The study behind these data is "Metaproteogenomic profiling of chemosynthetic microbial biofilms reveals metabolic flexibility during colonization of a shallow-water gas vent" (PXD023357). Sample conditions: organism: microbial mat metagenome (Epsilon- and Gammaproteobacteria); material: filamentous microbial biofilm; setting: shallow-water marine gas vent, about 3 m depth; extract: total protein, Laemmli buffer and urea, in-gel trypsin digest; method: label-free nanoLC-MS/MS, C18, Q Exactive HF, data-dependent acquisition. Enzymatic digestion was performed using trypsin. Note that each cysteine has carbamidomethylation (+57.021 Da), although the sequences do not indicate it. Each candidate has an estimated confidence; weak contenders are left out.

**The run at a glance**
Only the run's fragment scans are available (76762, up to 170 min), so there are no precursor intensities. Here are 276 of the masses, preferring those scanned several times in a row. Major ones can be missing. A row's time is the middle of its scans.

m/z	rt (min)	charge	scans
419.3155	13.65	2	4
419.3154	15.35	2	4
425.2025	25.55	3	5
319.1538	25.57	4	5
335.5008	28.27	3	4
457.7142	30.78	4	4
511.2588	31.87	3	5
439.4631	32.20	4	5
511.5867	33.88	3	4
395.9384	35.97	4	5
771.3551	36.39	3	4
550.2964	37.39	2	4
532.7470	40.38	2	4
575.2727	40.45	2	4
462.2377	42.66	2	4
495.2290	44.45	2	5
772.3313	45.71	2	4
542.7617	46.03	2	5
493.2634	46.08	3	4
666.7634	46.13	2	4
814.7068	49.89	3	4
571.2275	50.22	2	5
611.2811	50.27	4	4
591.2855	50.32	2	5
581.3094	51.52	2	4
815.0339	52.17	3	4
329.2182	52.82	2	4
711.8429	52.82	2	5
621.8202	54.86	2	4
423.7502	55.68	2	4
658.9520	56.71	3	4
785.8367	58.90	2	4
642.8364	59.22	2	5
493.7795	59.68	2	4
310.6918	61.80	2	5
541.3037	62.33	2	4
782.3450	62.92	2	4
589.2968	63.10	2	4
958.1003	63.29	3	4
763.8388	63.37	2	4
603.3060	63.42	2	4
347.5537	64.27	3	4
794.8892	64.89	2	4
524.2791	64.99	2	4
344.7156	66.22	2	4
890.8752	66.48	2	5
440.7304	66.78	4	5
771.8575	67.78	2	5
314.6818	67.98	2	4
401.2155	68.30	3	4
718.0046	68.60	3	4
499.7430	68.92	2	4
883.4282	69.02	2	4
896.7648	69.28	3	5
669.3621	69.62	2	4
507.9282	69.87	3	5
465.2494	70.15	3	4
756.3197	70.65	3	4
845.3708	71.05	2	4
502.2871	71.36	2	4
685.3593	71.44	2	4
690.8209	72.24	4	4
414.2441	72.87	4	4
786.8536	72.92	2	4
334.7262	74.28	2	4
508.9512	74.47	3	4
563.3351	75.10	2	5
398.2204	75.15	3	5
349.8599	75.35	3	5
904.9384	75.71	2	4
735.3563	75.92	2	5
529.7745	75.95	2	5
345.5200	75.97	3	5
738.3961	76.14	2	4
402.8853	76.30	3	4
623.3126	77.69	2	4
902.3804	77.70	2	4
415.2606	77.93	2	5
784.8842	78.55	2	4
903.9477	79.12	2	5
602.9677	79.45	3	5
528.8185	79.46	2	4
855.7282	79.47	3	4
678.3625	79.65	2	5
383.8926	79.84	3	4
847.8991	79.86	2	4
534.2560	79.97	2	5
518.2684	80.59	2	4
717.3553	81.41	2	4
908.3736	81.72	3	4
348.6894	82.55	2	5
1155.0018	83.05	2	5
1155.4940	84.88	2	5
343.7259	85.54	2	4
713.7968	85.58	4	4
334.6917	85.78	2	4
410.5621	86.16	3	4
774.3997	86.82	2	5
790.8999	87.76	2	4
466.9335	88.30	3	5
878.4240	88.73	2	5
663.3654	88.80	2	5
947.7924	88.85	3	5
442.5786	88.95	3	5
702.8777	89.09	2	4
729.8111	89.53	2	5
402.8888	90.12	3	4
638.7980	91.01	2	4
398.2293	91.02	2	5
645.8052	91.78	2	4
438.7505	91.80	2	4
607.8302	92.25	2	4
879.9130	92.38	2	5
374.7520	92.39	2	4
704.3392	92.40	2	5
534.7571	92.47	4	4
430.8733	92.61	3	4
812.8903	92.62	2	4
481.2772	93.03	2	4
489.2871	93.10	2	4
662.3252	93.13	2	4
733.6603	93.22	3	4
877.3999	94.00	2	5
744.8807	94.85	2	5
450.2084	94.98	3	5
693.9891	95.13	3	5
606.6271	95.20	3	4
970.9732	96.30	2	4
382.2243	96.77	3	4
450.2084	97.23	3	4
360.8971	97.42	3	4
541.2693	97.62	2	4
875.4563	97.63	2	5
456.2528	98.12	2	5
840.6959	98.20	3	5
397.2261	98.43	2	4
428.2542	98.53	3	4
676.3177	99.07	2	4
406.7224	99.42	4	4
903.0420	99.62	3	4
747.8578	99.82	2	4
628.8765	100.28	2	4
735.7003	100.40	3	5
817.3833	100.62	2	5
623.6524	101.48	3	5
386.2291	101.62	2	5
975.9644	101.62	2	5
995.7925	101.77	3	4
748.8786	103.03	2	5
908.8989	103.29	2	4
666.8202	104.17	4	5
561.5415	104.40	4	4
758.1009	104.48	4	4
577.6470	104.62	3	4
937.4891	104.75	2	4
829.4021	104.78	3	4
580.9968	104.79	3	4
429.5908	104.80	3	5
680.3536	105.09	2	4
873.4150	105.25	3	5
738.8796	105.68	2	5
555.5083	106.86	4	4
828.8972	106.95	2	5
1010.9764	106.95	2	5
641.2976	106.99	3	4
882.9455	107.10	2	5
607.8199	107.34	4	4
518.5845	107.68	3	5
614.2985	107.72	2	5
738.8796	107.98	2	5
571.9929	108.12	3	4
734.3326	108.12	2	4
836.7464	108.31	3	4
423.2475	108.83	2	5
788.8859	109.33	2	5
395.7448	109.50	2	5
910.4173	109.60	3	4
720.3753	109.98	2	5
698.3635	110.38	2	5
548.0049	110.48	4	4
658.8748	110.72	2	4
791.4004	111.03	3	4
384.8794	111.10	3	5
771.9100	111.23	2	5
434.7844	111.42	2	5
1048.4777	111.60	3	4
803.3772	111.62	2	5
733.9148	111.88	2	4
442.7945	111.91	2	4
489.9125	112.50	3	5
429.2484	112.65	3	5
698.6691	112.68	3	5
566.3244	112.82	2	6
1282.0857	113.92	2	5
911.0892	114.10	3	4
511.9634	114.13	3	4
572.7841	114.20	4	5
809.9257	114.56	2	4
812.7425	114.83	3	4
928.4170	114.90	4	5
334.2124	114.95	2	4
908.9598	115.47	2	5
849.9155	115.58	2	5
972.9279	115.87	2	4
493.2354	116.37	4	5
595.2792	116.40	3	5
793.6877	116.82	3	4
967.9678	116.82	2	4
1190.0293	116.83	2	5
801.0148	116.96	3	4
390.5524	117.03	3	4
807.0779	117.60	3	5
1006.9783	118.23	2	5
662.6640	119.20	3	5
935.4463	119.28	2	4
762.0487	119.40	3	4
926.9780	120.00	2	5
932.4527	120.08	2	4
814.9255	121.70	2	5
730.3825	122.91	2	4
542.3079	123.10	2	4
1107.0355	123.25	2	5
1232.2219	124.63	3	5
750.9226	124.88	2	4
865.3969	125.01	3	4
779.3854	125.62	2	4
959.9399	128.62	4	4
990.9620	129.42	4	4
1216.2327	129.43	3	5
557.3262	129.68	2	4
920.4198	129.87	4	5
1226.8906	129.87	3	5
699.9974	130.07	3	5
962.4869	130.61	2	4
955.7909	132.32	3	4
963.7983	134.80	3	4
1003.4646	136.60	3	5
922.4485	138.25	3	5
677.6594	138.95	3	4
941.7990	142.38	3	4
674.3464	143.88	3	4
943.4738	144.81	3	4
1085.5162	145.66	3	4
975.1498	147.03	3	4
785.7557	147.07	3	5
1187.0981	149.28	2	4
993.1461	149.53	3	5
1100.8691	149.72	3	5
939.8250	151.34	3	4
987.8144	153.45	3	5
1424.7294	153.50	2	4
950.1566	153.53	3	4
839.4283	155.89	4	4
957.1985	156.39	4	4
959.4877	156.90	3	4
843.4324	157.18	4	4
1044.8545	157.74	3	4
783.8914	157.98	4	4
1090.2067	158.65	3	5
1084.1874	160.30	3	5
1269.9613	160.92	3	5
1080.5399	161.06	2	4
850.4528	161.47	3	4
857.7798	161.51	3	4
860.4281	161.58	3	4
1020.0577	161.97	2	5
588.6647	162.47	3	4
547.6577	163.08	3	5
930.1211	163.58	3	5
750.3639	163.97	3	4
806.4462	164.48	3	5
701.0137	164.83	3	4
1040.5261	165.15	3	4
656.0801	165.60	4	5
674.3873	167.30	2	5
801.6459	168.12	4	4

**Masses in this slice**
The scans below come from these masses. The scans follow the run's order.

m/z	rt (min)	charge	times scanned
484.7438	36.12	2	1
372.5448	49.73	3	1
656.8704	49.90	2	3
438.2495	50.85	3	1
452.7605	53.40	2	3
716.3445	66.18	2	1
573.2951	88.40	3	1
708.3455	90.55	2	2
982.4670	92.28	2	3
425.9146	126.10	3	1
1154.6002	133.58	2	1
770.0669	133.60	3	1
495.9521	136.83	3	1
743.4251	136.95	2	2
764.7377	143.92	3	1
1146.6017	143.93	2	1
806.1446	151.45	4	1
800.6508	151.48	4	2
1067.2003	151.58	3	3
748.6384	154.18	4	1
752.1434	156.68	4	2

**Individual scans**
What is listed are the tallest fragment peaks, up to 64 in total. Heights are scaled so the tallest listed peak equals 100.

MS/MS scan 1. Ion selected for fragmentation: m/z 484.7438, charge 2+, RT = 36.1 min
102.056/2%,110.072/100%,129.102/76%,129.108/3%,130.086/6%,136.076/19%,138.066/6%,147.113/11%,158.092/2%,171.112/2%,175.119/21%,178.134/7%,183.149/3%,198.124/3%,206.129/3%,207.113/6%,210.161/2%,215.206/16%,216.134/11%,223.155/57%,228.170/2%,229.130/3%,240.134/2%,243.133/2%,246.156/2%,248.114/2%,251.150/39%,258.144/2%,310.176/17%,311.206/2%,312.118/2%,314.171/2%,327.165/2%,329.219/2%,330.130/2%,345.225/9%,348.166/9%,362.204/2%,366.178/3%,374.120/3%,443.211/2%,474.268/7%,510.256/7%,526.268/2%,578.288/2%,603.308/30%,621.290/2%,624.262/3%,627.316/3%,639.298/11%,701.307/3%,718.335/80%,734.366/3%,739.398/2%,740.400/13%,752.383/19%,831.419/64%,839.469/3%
Possible sequences:
1. HLDEEVAR (prob. 99%)
Assigned peaks:
110.072	immonium H
718.335	y6
831.419	y7
223.155	a2
251.150	b2
603.308	y5
175.119	y1
348.166	b3-H2O
345.225	y3
474.268	y4
374.120	int(DEE)
701.307	y6-NH3
624.262	b5
229.130	y2-NH3
366.178	b3
158.092	y1-NH3
246.156	y2
171.112	int(VA)
248.114	b4++
102.056	immonium E

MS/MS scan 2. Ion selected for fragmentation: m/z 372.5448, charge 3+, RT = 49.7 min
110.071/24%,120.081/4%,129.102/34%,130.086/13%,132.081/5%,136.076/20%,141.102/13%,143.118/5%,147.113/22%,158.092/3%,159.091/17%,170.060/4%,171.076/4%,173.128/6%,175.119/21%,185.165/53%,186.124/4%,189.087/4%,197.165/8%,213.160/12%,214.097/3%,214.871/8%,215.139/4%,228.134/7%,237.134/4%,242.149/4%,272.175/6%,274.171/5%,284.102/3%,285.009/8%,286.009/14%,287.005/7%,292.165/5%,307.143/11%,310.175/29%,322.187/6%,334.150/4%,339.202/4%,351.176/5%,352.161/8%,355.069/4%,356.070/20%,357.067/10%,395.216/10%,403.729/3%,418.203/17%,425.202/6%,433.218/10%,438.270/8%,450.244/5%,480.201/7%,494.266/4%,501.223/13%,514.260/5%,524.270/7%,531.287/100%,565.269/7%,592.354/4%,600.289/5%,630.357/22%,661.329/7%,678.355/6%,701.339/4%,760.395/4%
Possible sequences:
1. KINVHVDYK (prob. 99%)
Assigned peaks:
129.102	y1-H2O
310.175	y2
110.071	immonium H
147.113	y1
136.076	immonium Y
130.086	y1-NH3
395.216	b7-NH3++
352.161	int(HVD)
438.270	b4-NH3
661.329	y5
524.270	y4
425.202	y3
292.165	y2-H2O
351.176	int(NVH)
450.244	int(NVHV)
494.266	y8++
339.202	b3-NH3
760.395	y6
592.354	b5
403.729	b7++

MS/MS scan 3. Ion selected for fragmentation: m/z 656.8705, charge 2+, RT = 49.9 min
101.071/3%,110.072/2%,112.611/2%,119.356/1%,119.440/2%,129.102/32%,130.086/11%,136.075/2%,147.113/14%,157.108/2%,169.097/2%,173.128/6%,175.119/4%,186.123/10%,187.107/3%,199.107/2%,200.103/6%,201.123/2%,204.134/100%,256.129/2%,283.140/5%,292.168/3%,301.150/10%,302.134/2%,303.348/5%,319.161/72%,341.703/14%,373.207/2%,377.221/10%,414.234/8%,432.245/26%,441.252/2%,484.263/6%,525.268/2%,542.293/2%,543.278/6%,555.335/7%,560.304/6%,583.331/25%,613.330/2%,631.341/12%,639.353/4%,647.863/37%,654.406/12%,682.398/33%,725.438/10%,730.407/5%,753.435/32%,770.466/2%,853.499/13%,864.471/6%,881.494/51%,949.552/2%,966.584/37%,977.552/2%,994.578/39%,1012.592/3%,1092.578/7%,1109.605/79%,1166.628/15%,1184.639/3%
Possible sequences:
1. RAAGQVVAQLN[+0.9840]GK (prob. 50%)
2. RAAGQVVAQIN[+0.9840]GK (prob. 50%)
Assigned peaks for the leading candidate:
204.134	y2
1109.605	b11
319.161	y3
881.494	b9
994.578	b10
647.863	prec-H2O++
966.584	a10
682.398	b7
753.435	b8
129.102	y1-H2O
432.245	y4
583.331	b6
1166.628	b12
341.703	b7++
147.113	y1
853.499	a9
654.406	a7
631.341	y6
130.086	y1-NH3
725.438	a8
186.123	y2-H2O
377.221	b8++
301.150	y3-H2O
414.234	y4-H2O
1092.578	b11-NH3
555.335	a6
484.263	b5
200.103	int(AQ)
864.471	b9-NH3
543.278	y5-NH3
560.304	y5
730.407	y7
187.107	y2-NH3
292.168	b6++
101.071	immonium Q
302.134	y3-NH3
977.552	b10-NH3
441.252	b9++

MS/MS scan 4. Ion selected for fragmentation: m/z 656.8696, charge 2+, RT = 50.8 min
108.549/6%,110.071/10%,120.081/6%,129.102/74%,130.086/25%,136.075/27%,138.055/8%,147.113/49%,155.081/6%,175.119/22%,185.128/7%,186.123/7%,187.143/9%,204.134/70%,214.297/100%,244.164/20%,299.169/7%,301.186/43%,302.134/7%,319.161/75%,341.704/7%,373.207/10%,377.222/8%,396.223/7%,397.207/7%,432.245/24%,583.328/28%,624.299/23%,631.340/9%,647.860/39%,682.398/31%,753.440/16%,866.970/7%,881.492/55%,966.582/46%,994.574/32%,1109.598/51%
Possible sequences:
1. RAAGQVVAQLN[+0.9840]GK (prob. 50%)
2. RAAGQVVAQIN[+0.9840]GK (prob. 50%)
Assigned peaks for the leading candidate:
319.161	y3
129.102	y1-H2O
204.134	y2
881.492	b9
1109.598	b11
147.113	y1
966.582	a10
647.860	prec-H2O++
994.574	b10
682.398	b7
583.328	b6
130.086	y1-NH3
432.245	y4
753.440	b8
631.340	y6
377.222	b8++
186.123	y2-H2O
302.134	y3-NH3
299.169	int(VAQ)
341.704	b7++

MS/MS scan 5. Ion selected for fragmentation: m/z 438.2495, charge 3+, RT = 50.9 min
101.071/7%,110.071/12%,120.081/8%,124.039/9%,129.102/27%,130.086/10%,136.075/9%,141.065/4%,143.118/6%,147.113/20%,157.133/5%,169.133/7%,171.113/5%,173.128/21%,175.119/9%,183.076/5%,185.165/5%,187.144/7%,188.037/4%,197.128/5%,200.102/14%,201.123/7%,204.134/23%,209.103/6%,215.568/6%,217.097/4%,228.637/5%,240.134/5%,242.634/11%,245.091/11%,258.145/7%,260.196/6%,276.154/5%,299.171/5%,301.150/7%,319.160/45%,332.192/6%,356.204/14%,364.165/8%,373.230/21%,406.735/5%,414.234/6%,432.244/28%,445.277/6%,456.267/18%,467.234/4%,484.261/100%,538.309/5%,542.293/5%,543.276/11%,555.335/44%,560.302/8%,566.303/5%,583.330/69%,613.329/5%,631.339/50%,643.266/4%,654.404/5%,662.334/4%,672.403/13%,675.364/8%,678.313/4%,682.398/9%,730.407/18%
Possible sequences:
1. RAAGQVVAQLN[+0.9840]GK (prob. 50%)
2. RAAGQVVAQIN[+0.9840]GK (prob. 50%)
Assigned peaks for the leading candidate:
484.261	b5
583.330	b6
631.339	y6
319.160	y3
555.335	a6
432.244	y4
129.102	y1-H2O
204.134	y2
147.113	y1
730.407	y7
456.267	a5
356.204	b4
200.102	int(AQ)
543.276	y5-NH3
242.634	b5++
130.086	y1-NH3
682.398	b7
560.302	y5
101.071	immonium Q
301.150	y3-H2O
143.118	int(VA-CO)
414.234	y4-H2O
171.113	int(VA)
566.303	b6-NH3
299.171	int(VAQ)
654.404	a7
467.234	b5-NH3

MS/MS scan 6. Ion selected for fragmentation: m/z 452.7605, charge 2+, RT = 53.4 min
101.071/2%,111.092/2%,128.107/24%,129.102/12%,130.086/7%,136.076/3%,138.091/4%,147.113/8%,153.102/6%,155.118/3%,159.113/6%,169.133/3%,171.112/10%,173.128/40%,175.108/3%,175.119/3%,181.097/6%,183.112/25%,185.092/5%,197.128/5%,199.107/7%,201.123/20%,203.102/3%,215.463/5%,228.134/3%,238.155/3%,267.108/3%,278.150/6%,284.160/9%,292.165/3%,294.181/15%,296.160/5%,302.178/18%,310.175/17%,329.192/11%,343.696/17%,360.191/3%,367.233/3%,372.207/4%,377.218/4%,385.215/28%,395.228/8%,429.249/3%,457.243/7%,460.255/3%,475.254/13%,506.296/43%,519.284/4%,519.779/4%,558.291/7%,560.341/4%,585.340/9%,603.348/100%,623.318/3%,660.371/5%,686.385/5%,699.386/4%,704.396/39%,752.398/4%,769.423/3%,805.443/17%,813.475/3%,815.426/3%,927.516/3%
Possible sequences:
1. VTTPPVYK (prob. 99%)
Assigned peaks:
603.348	y5
506.296	y4
173.128	a2
704.396	y6
183.112	b2-H2O
201.123	b2
302.178	y5++
805.443	y7
310.175	y2
343.696	y6-H2O++
294.181	int(PPV)
129.102	y1-H2O
171.112	int(TP-CO)
284.160	b3-H2O
147.113	y1
395.228	int(TPPV)
457.243	int(PPVY)
130.086	y1-NH3
199.107	int(TP)
278.150	int(TPP-H2O)
181.097	int(TP-H2O)
197.128	int(PV)
296.160	int(TPP)
185.092	int(TT-H2O)
686.385	y6-H2O
136.076	immonium Y
360.191	int(PVY)
175.108	int(TT-CO)
203.102	int(TT)
292.165	y2-H2O
169.133	int(PV-CO)

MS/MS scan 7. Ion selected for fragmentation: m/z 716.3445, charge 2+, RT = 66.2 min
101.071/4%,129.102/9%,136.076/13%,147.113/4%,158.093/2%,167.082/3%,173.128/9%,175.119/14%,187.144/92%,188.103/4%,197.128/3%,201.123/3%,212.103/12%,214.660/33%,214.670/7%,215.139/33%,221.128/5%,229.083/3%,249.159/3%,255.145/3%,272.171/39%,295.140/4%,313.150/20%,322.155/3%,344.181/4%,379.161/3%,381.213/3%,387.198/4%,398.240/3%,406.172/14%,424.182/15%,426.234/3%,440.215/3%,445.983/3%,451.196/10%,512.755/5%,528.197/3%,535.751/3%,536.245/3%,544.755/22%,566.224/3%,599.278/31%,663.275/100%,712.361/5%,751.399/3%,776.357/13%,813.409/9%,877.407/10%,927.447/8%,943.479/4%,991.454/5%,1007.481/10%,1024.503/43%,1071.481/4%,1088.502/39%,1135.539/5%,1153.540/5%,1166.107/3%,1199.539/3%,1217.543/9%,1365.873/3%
Possible sequences:
1. TIEPNTLPDEM[+15.9949]R (prob. 99%)
Assigned peaks:
663.275	y5
187.144	a2
1024.503	y9-CH4SO
1088.502	y9
215.139	b2
599.278	y5-CH4SO
544.755	y9++
313.150	int(PNT)
175.119	y1
776.357	y6
212.103	int(PN)
877.407	y7
451.196	y3
813.409	y7-CH4SO
1217.543	y10
927.447	y8-CH4SO
991.454	y8
712.361	y6-CH4SO
512.755	y9-CH4SO++
1153.540	y10-CH4SO
344.181	b3
387.198	y3-CH4SO
1071.481	y9-NH3
295.140	int(PNT-H2O)
1199.539	y10-H2O
426.234	int(PNTL)
536.245	y9-NH3++
322.155	y2
535.751	y9-H2O++
566.224	y4
751.399	b7-H2O
197.128	b2-H2O
158.093	y1-NH3

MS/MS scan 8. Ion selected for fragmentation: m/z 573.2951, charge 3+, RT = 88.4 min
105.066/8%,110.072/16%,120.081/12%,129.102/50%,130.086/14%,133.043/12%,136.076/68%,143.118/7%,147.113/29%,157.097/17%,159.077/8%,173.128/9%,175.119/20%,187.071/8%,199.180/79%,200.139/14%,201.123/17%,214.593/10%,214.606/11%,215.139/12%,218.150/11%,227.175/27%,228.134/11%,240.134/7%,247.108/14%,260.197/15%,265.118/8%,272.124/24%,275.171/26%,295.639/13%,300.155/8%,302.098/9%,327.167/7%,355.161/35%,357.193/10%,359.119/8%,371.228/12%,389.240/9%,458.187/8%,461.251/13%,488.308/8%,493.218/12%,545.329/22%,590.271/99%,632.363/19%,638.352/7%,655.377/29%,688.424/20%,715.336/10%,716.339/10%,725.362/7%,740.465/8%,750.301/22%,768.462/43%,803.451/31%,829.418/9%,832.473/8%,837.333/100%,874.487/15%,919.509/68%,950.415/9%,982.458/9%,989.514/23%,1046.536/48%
Possible sequences:
1. IKEGLNIISCPTCGR (prob. 98%)
Assigned peaks:
837.333	y7
590.271	y5
768.462	b7
655.377	b6
750.301	y6
175.119	y1
295.639	y5++
133.043	immonium C(cam)
371.228	b3
493.218	y4
950.415	y8
300.155	int(EGL)
740.465	a7
638.352	b6-NH3

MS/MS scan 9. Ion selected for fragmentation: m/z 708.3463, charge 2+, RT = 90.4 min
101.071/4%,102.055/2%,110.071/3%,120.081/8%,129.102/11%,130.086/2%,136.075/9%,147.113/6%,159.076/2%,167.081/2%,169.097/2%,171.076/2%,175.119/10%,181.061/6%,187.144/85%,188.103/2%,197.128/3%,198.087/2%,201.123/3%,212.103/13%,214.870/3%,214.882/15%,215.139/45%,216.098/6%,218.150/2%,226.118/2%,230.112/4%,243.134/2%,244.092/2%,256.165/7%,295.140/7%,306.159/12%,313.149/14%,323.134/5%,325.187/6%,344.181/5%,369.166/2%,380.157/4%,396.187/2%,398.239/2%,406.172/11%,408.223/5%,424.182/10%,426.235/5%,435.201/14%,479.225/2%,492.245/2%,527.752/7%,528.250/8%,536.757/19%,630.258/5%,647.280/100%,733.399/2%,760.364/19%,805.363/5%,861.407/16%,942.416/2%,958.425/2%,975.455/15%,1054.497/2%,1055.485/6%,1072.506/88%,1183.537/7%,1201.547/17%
Relative to scan 7, the neutral mass is about 16.00 Da lighter. Shared peaks include that scan's b2, b3 and y1. Shifted by that mass: that scan's y2 to 306.159, y3 to 435.201, y5 to 647.280, y6 to 760.364, y7 to 861.407.
Possible sequences:
1. TIEPNTLPDEMR (prob. 99%)
Assigned peaks:
647.280	y5
1072.506	y9
187.144	a2
215.139	b2
760.364	y6
536.757	y9++
1201.547	y10
861.407	y7
975.455	y8
313.149	int(PNT)
435.201	y3
212.103	int(PN)
306.159	y2
175.119	y1
528.250	y9-H2O++ isotope
295.140	int(PNT-H2O)
527.752	y9-H2O++
1183.537	y10-H2O
216.098	int(NT)
1055.485	y9-NH3
426.235	int(PNTL)
630.258	y5-NH3
344.181	b3
197.128	b2-H2O
958.425	y8-NH3
1054.497	y9-H2O
243.134	int(IE)
479.225	y8-H2O++
102.055	immonium E
188.103	int(NT-CO)
198.087	int(NT-H2O)

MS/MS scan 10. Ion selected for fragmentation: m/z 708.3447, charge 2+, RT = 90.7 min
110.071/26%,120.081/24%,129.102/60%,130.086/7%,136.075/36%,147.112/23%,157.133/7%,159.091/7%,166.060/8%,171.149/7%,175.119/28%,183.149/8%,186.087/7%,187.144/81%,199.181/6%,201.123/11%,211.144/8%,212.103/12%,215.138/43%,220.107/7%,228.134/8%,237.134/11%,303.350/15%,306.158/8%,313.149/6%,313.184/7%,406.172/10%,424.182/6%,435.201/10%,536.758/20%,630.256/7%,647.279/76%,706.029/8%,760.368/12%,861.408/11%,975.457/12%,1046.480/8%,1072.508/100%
The same precursor as scan 9 and at about the same time. Shared peaks include that scan's y2, y3, y5, y6, y7, y8, y9 and y9++.
Possible sequences:
1. TIEPNTLPDEMR (prob. 99%)
Assigned peaks:
1072.508	y9
187.144	a2
647.279	y5
215.138	b2
175.119	y1
536.758	y9++
975.457	y8
760.368	y6
212.103	int(PN)
861.408	y7
435.201	y3
306.158	y2
211.144	int(LP)
183.149	int(LP-CO)
630.256	y5-NH3
313.149	int(PNT)

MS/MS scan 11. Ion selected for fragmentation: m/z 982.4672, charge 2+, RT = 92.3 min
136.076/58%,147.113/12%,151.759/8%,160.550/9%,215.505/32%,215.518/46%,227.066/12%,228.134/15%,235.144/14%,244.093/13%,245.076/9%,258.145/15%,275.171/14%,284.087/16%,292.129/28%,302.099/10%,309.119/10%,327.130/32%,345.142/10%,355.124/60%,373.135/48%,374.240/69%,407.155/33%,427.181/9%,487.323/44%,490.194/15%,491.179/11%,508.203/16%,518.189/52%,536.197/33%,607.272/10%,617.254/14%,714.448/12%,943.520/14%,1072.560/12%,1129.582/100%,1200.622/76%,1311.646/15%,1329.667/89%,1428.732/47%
Possible sequences:
1. EDGAYVEAGENDNLIVQK (prob. 99%)
Assigned peaks:
1129.582	y10
1329.667	y12
1200.622	y11
374.240	y3
355.124	b4-H2O
136.076	immonium Y
518.189	b5-H2O
373.135	b4
1428.732	y13
487.323	y4
536.197	b5
407.155	int(DGAY)
292.129	int(GAY)
284.087	b3-H2O
508.203	a5
228.134	int(NL)
1311.646	y12-H2O
258.145	y2-NH3
275.171	y2
943.520	y8
617.254	b6-H2O
244.093	int(EN)
714.448	y6
227.066	b2-H2O
147.113	y1
1072.560	y9
345.142	a4
302.099	b3
245.076	b2

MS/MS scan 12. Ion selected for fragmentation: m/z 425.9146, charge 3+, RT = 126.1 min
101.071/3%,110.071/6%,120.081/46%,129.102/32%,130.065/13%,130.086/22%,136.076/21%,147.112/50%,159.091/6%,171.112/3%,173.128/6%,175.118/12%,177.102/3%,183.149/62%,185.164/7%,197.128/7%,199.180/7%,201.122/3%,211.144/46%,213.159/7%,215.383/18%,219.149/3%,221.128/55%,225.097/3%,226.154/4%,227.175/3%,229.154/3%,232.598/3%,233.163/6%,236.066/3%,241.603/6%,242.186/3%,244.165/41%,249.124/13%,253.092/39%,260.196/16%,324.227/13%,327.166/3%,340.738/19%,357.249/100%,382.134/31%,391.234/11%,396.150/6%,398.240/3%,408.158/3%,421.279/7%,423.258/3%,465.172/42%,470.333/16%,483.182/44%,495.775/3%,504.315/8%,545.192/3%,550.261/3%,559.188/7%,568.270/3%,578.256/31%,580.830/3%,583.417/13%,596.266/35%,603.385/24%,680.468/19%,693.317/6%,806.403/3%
Possible sequences:
1. DHETLPLIPIK (prob. 99%)
Assigned peaks:
357.249	y3
183.149	int(LP-CO)
147.112	y1
211.144	int(LP)
483.182	b4
465.172	b4-H2O
253.092	b2
596.266	b5
129.102	y1-H2O
578.256	b5-H2O
382.134	b3
130.086	y1-NH3
340.738	y6++
680.468	y6
260.196	y2
470.333	y4
324.227	int(LPL)
583.417	y5
199.180	int(LI-CO)
421.279	int(PLIP)
693.317	b6
110.071	immonium H
227.175	int(LI)
568.270	a5
806.403	b7
242.186	y2-H2O
225.097	a2

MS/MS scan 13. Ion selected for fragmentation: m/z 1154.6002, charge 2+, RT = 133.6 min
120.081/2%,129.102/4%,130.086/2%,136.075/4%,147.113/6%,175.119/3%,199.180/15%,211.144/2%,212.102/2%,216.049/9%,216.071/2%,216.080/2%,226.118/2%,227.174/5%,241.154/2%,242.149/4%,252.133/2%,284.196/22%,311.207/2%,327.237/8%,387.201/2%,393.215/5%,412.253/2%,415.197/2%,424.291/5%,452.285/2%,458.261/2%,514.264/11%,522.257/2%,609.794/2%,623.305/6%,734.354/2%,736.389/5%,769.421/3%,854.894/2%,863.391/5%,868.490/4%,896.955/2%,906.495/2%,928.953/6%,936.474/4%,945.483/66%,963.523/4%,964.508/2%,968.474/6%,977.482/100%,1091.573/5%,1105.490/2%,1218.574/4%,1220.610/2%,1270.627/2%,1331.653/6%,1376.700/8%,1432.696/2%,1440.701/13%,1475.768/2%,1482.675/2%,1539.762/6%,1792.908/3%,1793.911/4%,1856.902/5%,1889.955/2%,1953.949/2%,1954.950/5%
Possible sequences:
1. LIGAPPGYVGYEQGGLLTEM[+15.9949]VK (prob. 99%)
Assigned peaks:
977.482	y18++
945.483	y18-CH4SO++
284.196	b3
199.180	a2
1440.701	y13
514.264	int(PPGYV)
1376.700	y13-CH4SO
968.474	y18-H2O++
623.305	y5
928.953	y17++
147.113	y1
1539.762	y14
736.389	y6
227.174	b2
1856.902	y17
393.215	y3
424.291	a5
1091.573	y10
1954.950	y18 isotope
242.149	int(IGA)
136.075	immonium Y
868.490	b9
129.102	y1-H2O
1793.911	y17-CH4SO isotope
963.523	y9
769.421	b8
1792.908	y17-CH4SO
1475.768	y14-CH4SO
1953.949	y18
415.197	int(PPGY)
1220.610	y11
1889.955	y18-CH4SO
522.257	y4
252.133	int(PPG)
896.955	y17-CH4SO++
130.086	y1-NH3
452.285	b5
226.118	int(GAP)
458.261	y4-CH4SO
906.495	y8

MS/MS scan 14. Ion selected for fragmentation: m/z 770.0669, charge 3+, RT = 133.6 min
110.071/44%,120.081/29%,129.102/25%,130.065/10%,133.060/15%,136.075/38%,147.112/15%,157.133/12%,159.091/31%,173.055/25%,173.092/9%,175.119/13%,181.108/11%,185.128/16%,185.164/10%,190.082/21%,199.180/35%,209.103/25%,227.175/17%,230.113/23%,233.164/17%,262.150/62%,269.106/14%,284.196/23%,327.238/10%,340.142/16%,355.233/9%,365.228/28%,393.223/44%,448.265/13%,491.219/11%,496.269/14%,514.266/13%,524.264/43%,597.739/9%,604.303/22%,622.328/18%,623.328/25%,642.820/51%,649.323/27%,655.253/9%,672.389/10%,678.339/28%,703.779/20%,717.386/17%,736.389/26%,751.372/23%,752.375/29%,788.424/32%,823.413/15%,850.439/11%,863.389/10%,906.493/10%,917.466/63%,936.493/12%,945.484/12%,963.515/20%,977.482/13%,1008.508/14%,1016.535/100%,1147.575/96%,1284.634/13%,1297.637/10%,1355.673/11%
The same neutral mass as scan 13, at another charge and at about the same time. Recurring here: that scan's b2, b3, y1, y6, y8, y9 and y18++.
Possible sequences:
1. LIGAPPGYVGYEQGGLLTEM[+15.9949]VK (prob. 90%)
Assigned peaks:
136.075	immonium Y
199.180	a2
736.389	y6
129.102	y1-H2O
284.196	b3
963.515	y9
227.175	b2
147.112	y1
977.482	y18++
945.484	y18-CH4SO++
672.389	y6-CH4SO
906.493	y8
327.238	a4
355.233	b4

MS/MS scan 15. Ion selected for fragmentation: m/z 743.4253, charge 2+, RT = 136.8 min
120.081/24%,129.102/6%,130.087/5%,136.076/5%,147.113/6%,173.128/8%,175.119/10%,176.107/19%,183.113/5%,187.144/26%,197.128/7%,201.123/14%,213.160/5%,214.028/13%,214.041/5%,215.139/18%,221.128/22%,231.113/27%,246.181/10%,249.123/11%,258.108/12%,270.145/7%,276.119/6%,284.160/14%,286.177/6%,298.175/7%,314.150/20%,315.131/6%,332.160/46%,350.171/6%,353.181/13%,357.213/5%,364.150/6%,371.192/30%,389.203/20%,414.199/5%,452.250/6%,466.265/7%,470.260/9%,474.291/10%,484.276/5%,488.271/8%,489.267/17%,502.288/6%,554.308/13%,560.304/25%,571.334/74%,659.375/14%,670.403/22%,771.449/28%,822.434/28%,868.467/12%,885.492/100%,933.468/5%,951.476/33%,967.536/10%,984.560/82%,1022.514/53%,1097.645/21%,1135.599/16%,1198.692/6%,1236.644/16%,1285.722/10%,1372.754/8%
Possible sequences:
1. ISSTLVNTVPLWR (prob. 99%)
Assigned peaks:
885.492	y7
984.560	y8
571.334	y4
371.192	b4-H2O
771.449	y6
187.144	int(TL-CO)
670.403	y5
1097.645	y9
389.203	b4
215.139	int(TL)
201.123	b2
554.308	y4-NH3
258.108	int(SST-H2O)
868.467	y7-NH3
474.291	a5
1285.722	y11
967.536	y8-NH3
175.119	y1
1372.754	y12
173.128	a2
270.145	b3-H2O
197.128	int(VP)
298.175	int(TVP)
1198.692	y10
276.119	int(SST)
502.288	b5
484.276	b5-H2O
213.160	int(LV)
183.113	b2-H2O

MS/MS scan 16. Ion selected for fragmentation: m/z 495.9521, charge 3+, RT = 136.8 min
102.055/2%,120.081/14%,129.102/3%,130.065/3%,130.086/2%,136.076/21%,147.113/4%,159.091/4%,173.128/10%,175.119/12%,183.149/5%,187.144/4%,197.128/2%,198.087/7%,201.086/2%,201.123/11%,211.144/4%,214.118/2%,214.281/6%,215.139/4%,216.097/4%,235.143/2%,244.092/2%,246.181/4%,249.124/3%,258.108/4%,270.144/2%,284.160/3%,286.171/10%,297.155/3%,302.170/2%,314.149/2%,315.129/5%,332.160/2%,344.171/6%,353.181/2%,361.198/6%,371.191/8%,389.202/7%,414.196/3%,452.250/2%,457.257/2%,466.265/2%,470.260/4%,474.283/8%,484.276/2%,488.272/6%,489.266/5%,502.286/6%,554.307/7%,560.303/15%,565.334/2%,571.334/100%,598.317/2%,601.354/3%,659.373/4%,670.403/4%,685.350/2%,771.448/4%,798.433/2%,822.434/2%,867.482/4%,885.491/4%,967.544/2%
The same neutral mass as scan 15, at another charge and at about the same time. Recurring here: that scan's b2, b4, b5, y1, y4, y5, y6 and y7.
Possible sequences:
1. ISSTLVNTVPLWR (prob. 99%)
Assigned peaks:
571.334	y4
175.119	y1
201.123	b2
173.128	a2
286.171	y4++
371.191	b4-H2O
474.283	y3
554.307	y4-NH3
198.087	int(NT-H2O)
389.202	b4
344.171	y2-NH3
361.198	y2
502.286	b5
183.149	int(PL-CO)
885.491	y7
771.448	y6
211.144	int(PL)
215.139	int(TL)
187.144	int(TL-CO)
216.097	int(NT)
159.091	immonium W
670.403	y5
867.482	y7-H2O
284.160	int(STL-H2O)
601.354	b6
798.433	b8-H2O
302.170	int(STL)
270.144	b3-H2O
214.118	int(VN)
457.257	y3-NH3
197.128	int(VP)
484.276	b5-H2O

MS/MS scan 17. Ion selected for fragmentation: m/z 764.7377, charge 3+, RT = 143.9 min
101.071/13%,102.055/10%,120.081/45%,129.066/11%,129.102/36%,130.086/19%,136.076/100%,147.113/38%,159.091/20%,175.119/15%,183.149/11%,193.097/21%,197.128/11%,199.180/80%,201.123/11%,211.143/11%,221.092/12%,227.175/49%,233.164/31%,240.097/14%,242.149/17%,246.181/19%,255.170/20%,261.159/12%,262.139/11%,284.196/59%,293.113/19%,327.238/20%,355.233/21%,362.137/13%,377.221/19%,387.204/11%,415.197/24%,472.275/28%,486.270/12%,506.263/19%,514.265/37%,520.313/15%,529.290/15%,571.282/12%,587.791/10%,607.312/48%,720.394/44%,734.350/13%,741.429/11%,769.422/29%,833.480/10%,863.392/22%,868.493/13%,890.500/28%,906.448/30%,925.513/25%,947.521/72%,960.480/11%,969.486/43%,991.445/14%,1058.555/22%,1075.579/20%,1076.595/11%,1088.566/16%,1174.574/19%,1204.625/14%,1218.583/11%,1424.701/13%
Against scan 14, this peptide measures about 15.99 Da lighter. Shared peaks include scan 14's b2, b3, b4 and y1. Shifted by that mass, divided by the ion's charge: that scan's y6 to 720.394, y8 to 890.500, y9 to 947.521, y18++ to 969.486.
Possible sequences:
1. LIGAPPGYVGYEQGGLLTEMVK (prob. 99%)
Assigned peaks:
136.076	immonium Y
199.180	a2
947.521	y9
284.196	b3
227.175	b2
607.312	y5
720.394	y6
969.486	y18++
147.113	y1
514.265	int(PPGYV)
129.102	y1-H2O
769.422	b8
890.500	y8
925.513	b10
415.197	int(PPGY)
1058.555	y10-NH3
193.097	int(GY-CO)
355.233	b4
327.238	a4
1075.579	y10
293.113	int(YE)
377.221	y3
130.086	y1-NH3
506.263	y4
246.181	y2
242.149	int(IGA)
1088.566	b11
529.290	y10-H2O++
1204.625	y11
1424.701	y13
101.071	immonium Q
868.493	b9
362.137	int(TEM)
571.282	int(PPGYVG)
221.092	int(GY)
960.480	y18-H2O++
129.066	int(GA)
741.429	a8
102.055	immonium E
833.480	y7

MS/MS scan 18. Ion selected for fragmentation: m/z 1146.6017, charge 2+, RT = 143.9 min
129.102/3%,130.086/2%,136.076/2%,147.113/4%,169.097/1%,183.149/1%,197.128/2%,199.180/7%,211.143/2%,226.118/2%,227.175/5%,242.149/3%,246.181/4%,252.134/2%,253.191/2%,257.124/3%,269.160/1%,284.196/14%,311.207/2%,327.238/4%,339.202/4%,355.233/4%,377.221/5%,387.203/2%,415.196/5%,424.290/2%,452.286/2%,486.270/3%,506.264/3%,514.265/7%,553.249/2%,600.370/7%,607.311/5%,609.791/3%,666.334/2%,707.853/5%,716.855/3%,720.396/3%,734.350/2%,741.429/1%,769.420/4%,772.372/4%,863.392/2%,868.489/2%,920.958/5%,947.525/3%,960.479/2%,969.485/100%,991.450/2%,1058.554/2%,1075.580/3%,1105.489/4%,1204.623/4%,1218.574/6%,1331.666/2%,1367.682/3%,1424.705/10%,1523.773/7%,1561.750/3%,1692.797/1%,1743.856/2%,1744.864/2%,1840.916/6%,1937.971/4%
Same neutral mass as scan 17, in a different charge state and at about the same time. Shared peaks include that scan's y4, y5, y6, y9, y10, y11, y13 and y18++.
Possible sequences:
1. LIGAPPGYVGYEQGGLLTEMVK (prob. 99%)
Assigned peaks:
969.485	y18++
284.196	b3
1424.705	y13
514.265	int(PPGYV)
1523.773	y14
199.180	a2
1840.916	y17
920.958	y17++
227.175	b2
607.311	y5
377.221	y3
415.196	int(PPGY)
147.113	y1
1937.971	y18
327.238	a4
769.420	b8
355.233	b4
339.202	int(IGAP)
1204.623	y11
246.181	y2
1075.580	y10
947.525	y9
506.264	y4
129.102	y1-H2O
720.396	y6
242.149	int(IGA)
1367.682	y12
960.479	y18-H2O++
252.134	int(PPG)
424.290	a5
1058.554	y10-NH3
1744.864	y16 isotope
868.489	b9
130.086	y1-NH3
136.076	immonium Y
1743.856	y16
452.286	b5
226.118	int(GAP)
741.429	a8
169.097	int(AP)

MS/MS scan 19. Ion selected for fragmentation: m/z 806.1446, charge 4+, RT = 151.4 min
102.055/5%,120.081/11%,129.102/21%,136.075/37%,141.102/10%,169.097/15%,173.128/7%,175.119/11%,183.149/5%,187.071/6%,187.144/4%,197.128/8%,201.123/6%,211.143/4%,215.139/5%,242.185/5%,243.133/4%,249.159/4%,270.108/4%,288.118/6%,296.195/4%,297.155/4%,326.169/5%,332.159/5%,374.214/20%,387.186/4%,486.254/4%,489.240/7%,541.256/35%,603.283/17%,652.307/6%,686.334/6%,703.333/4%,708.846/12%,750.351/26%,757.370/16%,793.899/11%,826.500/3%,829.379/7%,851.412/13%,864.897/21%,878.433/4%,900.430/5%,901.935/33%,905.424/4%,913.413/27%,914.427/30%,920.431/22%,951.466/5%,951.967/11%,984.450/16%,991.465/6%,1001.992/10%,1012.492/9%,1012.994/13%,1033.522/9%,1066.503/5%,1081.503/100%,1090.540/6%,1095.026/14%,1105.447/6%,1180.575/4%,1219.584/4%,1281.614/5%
Possible sequences:
1. LKEDAEAYLGETVTDAVITVPAYFNDAQR, carrying a sodium ion in place of a proton (+21.982 Da) at an undetermined site (prob. 90%)
Assigned peaks:
1081.503	y9
136.075	immonium Y
541.256	y9++
901.935	y16++
914.427	b17++
913.413	y7
750.351	y6
920.431	b8
864.897	b16++
374.214	y3
603.283	y5
984.450	y8
757.370	b7
169.097	int(PA)
1095.026	y20++
851.412	y15++
1012.994	b19-NH3++
175.119	y1
951.967	y17++ isotope
120.081	immonium F
141.102	int(PA-CO)
1001.992	y18++
1033.522	b9
1012.492	b19-H2O++
197.128	int(VP)
173.128	int(TV-CO)
829.379	b15++
489.240	y4
1090.540	b10
686.334	b6
288.118	int(GET)
652.307	b12-NH3++
187.071	int(DA)
201.123	int(TV)
332.159	int(PAY)
215.139	int(IT)
951.466	y17++
242.185	b2
102.055	immonium E
1281.614	y11
1180.575	y10
905.424	b17-H2O++
1219.584	b11
387.186	int(GETV)
270.108	int(GET-H2O)
187.144	int(IT-CO)
486.254	b4

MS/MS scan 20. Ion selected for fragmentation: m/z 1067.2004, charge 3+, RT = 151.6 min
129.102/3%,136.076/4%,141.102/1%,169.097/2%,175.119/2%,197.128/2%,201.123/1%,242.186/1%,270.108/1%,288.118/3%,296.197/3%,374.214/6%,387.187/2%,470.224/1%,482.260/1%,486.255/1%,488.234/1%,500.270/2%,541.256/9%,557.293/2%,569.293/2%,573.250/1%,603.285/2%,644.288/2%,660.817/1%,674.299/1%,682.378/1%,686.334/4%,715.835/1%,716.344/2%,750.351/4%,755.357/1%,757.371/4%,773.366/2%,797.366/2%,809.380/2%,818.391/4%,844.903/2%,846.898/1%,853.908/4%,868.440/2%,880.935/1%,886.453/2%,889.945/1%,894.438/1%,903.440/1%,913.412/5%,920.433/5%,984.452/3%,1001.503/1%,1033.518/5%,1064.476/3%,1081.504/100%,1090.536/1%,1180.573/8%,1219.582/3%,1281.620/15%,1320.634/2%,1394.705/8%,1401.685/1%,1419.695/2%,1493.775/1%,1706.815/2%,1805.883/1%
Compared with scan 19, the neutral mass is about 21.97 Da lighter. Recurring here: that scan's y5, y6, y7, y8, y9, y9++, y10 and y11. Moved by the same mass, divided by the ion's charge: that scan's b15++ to 818.391, b16++ to 853.908, b17++ to 903.440.
Possible sequences:
1. LKEDAEAYLGETVTDAVITVPAYFNDAQR (prob. 99%)
Assigned peaks:
1081.504	y9
1281.620	y11
541.256	y9++
1394.705	y12
1180.573	y10
374.214	y3
920.433	b8
1033.518	b9
913.412	y7
136.076	immonium Y
750.351	y6
757.371	b7
818.391	b15++
686.334	b6
853.908	b16++
984.452	y8
288.118	int(GET)
1064.476	y9-NH3
1219.582	b11
844.903	b16-H2O++
169.097	int(PA)
603.285	y5
387.187	int(GETV)
1419.695	b13
175.119	y1
197.128	int(VP)
557.293	b5
809.380	b15-H2O++
1706.815	b16
1320.634	b12
1001.503	b19-H2O++
894.438	b17-H2O++
242.186	b2
1493.775	y13
1090.536	b10
141.102	int(PA-CO)
903.440	b17++
1401.685	b13-H2O
486.255	b4
660.817	b12++
1805.883	b17
201.123	int(TV)
270.108	int(GET-H2O)

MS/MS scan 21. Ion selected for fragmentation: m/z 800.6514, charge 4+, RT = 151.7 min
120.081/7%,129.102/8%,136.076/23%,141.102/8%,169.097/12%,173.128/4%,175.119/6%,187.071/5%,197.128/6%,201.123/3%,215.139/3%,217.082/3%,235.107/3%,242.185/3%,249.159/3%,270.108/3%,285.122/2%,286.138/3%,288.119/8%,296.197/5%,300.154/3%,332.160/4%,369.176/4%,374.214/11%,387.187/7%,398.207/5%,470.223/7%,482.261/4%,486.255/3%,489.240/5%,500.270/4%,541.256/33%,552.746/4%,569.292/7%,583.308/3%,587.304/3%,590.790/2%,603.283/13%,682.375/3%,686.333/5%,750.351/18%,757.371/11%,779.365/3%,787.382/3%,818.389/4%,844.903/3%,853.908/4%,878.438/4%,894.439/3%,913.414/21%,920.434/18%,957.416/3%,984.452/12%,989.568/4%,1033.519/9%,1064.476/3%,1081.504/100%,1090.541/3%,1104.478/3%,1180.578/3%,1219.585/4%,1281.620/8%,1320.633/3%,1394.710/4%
Same neutral mass as scan 20, at another charge and at about the same time. Shared peaks include that scan's y6, y7, y8, y9, y9++, y10, y11 and y12.
Possible sequences:
1. LKEDAEAYLGETVTDAVITVPAYFNDAQR (prob. 99%)
Assigned peaks:
1081.504	y9
541.256	y9++
136.076	immonium Y
913.414	y7
750.351	y6
920.434	b8
603.283	y5
169.097	int(PA)
984.452	y8
374.214	y3
757.371	b7
1033.519	b9
141.102	int(PA-CO)
1281.620	y11
288.119	int(GET)
387.187	int(GETV)
120.081	immonium F
197.128	int(VP)
175.119	y1
187.071	int(DA)
489.240	y4
686.333	b6
173.128	int(TV-CO)
818.389	b15++
332.160	int(PAY)
1219.585	b11
853.908	b16++
1394.710	y12
1180.578	y10
486.255	b4
1090.541	b10
894.439	b17-H2O++
844.903	b16-H2O++
1064.476	y9-NH3
201.123	int(TV)
270.108	int(GET-H2O)
242.185	b2
1320.633	b12
217.082	int(TD)
235.107	int(AY)
215.139	int(IT)
286.138	int(DAV)
300.154	int(LGE)
590.790	y10++

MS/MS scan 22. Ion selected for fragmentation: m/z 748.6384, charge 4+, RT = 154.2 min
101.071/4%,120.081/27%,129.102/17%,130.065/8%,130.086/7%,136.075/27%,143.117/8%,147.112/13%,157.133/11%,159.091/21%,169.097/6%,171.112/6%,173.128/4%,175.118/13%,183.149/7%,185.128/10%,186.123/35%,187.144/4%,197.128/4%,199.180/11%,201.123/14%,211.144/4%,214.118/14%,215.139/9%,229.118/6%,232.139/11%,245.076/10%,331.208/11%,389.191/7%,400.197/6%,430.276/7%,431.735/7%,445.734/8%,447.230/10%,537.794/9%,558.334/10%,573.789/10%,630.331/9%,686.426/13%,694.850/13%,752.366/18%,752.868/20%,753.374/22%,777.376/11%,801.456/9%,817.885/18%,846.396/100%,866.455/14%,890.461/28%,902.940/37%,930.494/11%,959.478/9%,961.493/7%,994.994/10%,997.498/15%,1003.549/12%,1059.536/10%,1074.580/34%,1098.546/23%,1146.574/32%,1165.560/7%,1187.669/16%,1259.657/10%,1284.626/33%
Possible sequences:
1. YKELQDIIAILGMDELSEEDKQVVGR (prob. 99%)
Assigned peaks:
846.396	y15++
902.940	y16++
1074.580	b9
1146.574	y10
890.461	b7
136.075	immonium Y
753.374	y13++ 2nd isotope
752.868	y13++ isotope
752.366	y13++
817.885	y14++
1187.669	b10
201.123	int(LS)
694.850	y12++
175.118	y1
686.426	y6
1003.549	b8
930.494	y8
331.208	y3
777.376	b6
232.139	y2
157.133	int(IA-CO)
1259.657	y11
994.994	y18++
1059.536	y9
185.128	int(IA)
558.334	y5
573.789	y10++
245.076	int(DE)
959.478	y17++
801.456	y7
630.331	y11++
537.794	b9++
143.117	int(LG-CO)
445.734	b7++
430.276	y4
389.191	b6++
171.112	int(LG)
229.118	int(DI)
101.071	immonium Q
173.128	int(LS-CO)

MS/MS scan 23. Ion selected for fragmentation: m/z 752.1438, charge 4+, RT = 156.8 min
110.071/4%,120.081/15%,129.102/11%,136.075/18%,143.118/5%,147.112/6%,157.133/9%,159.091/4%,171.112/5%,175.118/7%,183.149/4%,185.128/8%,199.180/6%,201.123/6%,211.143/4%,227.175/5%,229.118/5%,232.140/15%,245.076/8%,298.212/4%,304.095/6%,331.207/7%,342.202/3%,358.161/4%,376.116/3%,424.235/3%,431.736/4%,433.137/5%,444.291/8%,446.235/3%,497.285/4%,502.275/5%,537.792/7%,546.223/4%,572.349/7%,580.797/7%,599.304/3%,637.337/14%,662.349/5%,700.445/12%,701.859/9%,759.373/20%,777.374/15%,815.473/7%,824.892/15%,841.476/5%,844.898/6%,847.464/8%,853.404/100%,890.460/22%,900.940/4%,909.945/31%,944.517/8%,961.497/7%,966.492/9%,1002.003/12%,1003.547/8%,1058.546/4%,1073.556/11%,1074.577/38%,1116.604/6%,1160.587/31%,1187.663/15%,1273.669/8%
Possible sequences: no peptide assigned

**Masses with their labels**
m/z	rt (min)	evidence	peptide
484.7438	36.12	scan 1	HLDEEVAR
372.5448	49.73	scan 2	KINVHVDYK
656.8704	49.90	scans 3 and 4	RAAGQVVAQLN[+0.9840]GK (I or L uncertain)
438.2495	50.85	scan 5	RAAGQVVAQLN[+0.9840]GK (I or L uncertain)
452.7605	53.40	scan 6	VTTPPVYK
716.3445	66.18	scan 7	TIEPNTLPDEM[+15.9949]R
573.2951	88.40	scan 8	IKEGLNIISCPTCGR
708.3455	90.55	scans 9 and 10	TIEPNTLPDEMR
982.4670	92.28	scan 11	EDGAYVEAGENDNLIVQK
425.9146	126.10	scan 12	DHETLPLIPIK
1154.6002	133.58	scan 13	LIGAPPGYVGYEQGGLLTEM[+15.9949]VK
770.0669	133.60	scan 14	LIGAPPGYVGYEQGGLLTEM[+15.9949]VK
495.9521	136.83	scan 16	ISSTLVNTVPLWR
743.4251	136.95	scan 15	ISSTLVNTVPLWR
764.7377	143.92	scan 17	LIGAPPGYVGYEQGGLLTEMVK
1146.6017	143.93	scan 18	LIGAPPGYVGYEQGGLLTEMVK
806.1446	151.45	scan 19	LKEDAEAYLGETVTDAVITVPAYFNDAQR with a sodium ion in place of a proton (+21.982 Da) (unlocalised)
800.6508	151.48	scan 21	LKEDAEAYLGETVTDAVITVPAYFNDAQR
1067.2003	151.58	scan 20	LKEDAEAYLGETVTDAVITVPAYFNDAQR
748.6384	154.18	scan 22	YKELQDIIAILGMDELSEEDKQVVGR
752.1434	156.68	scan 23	unassigned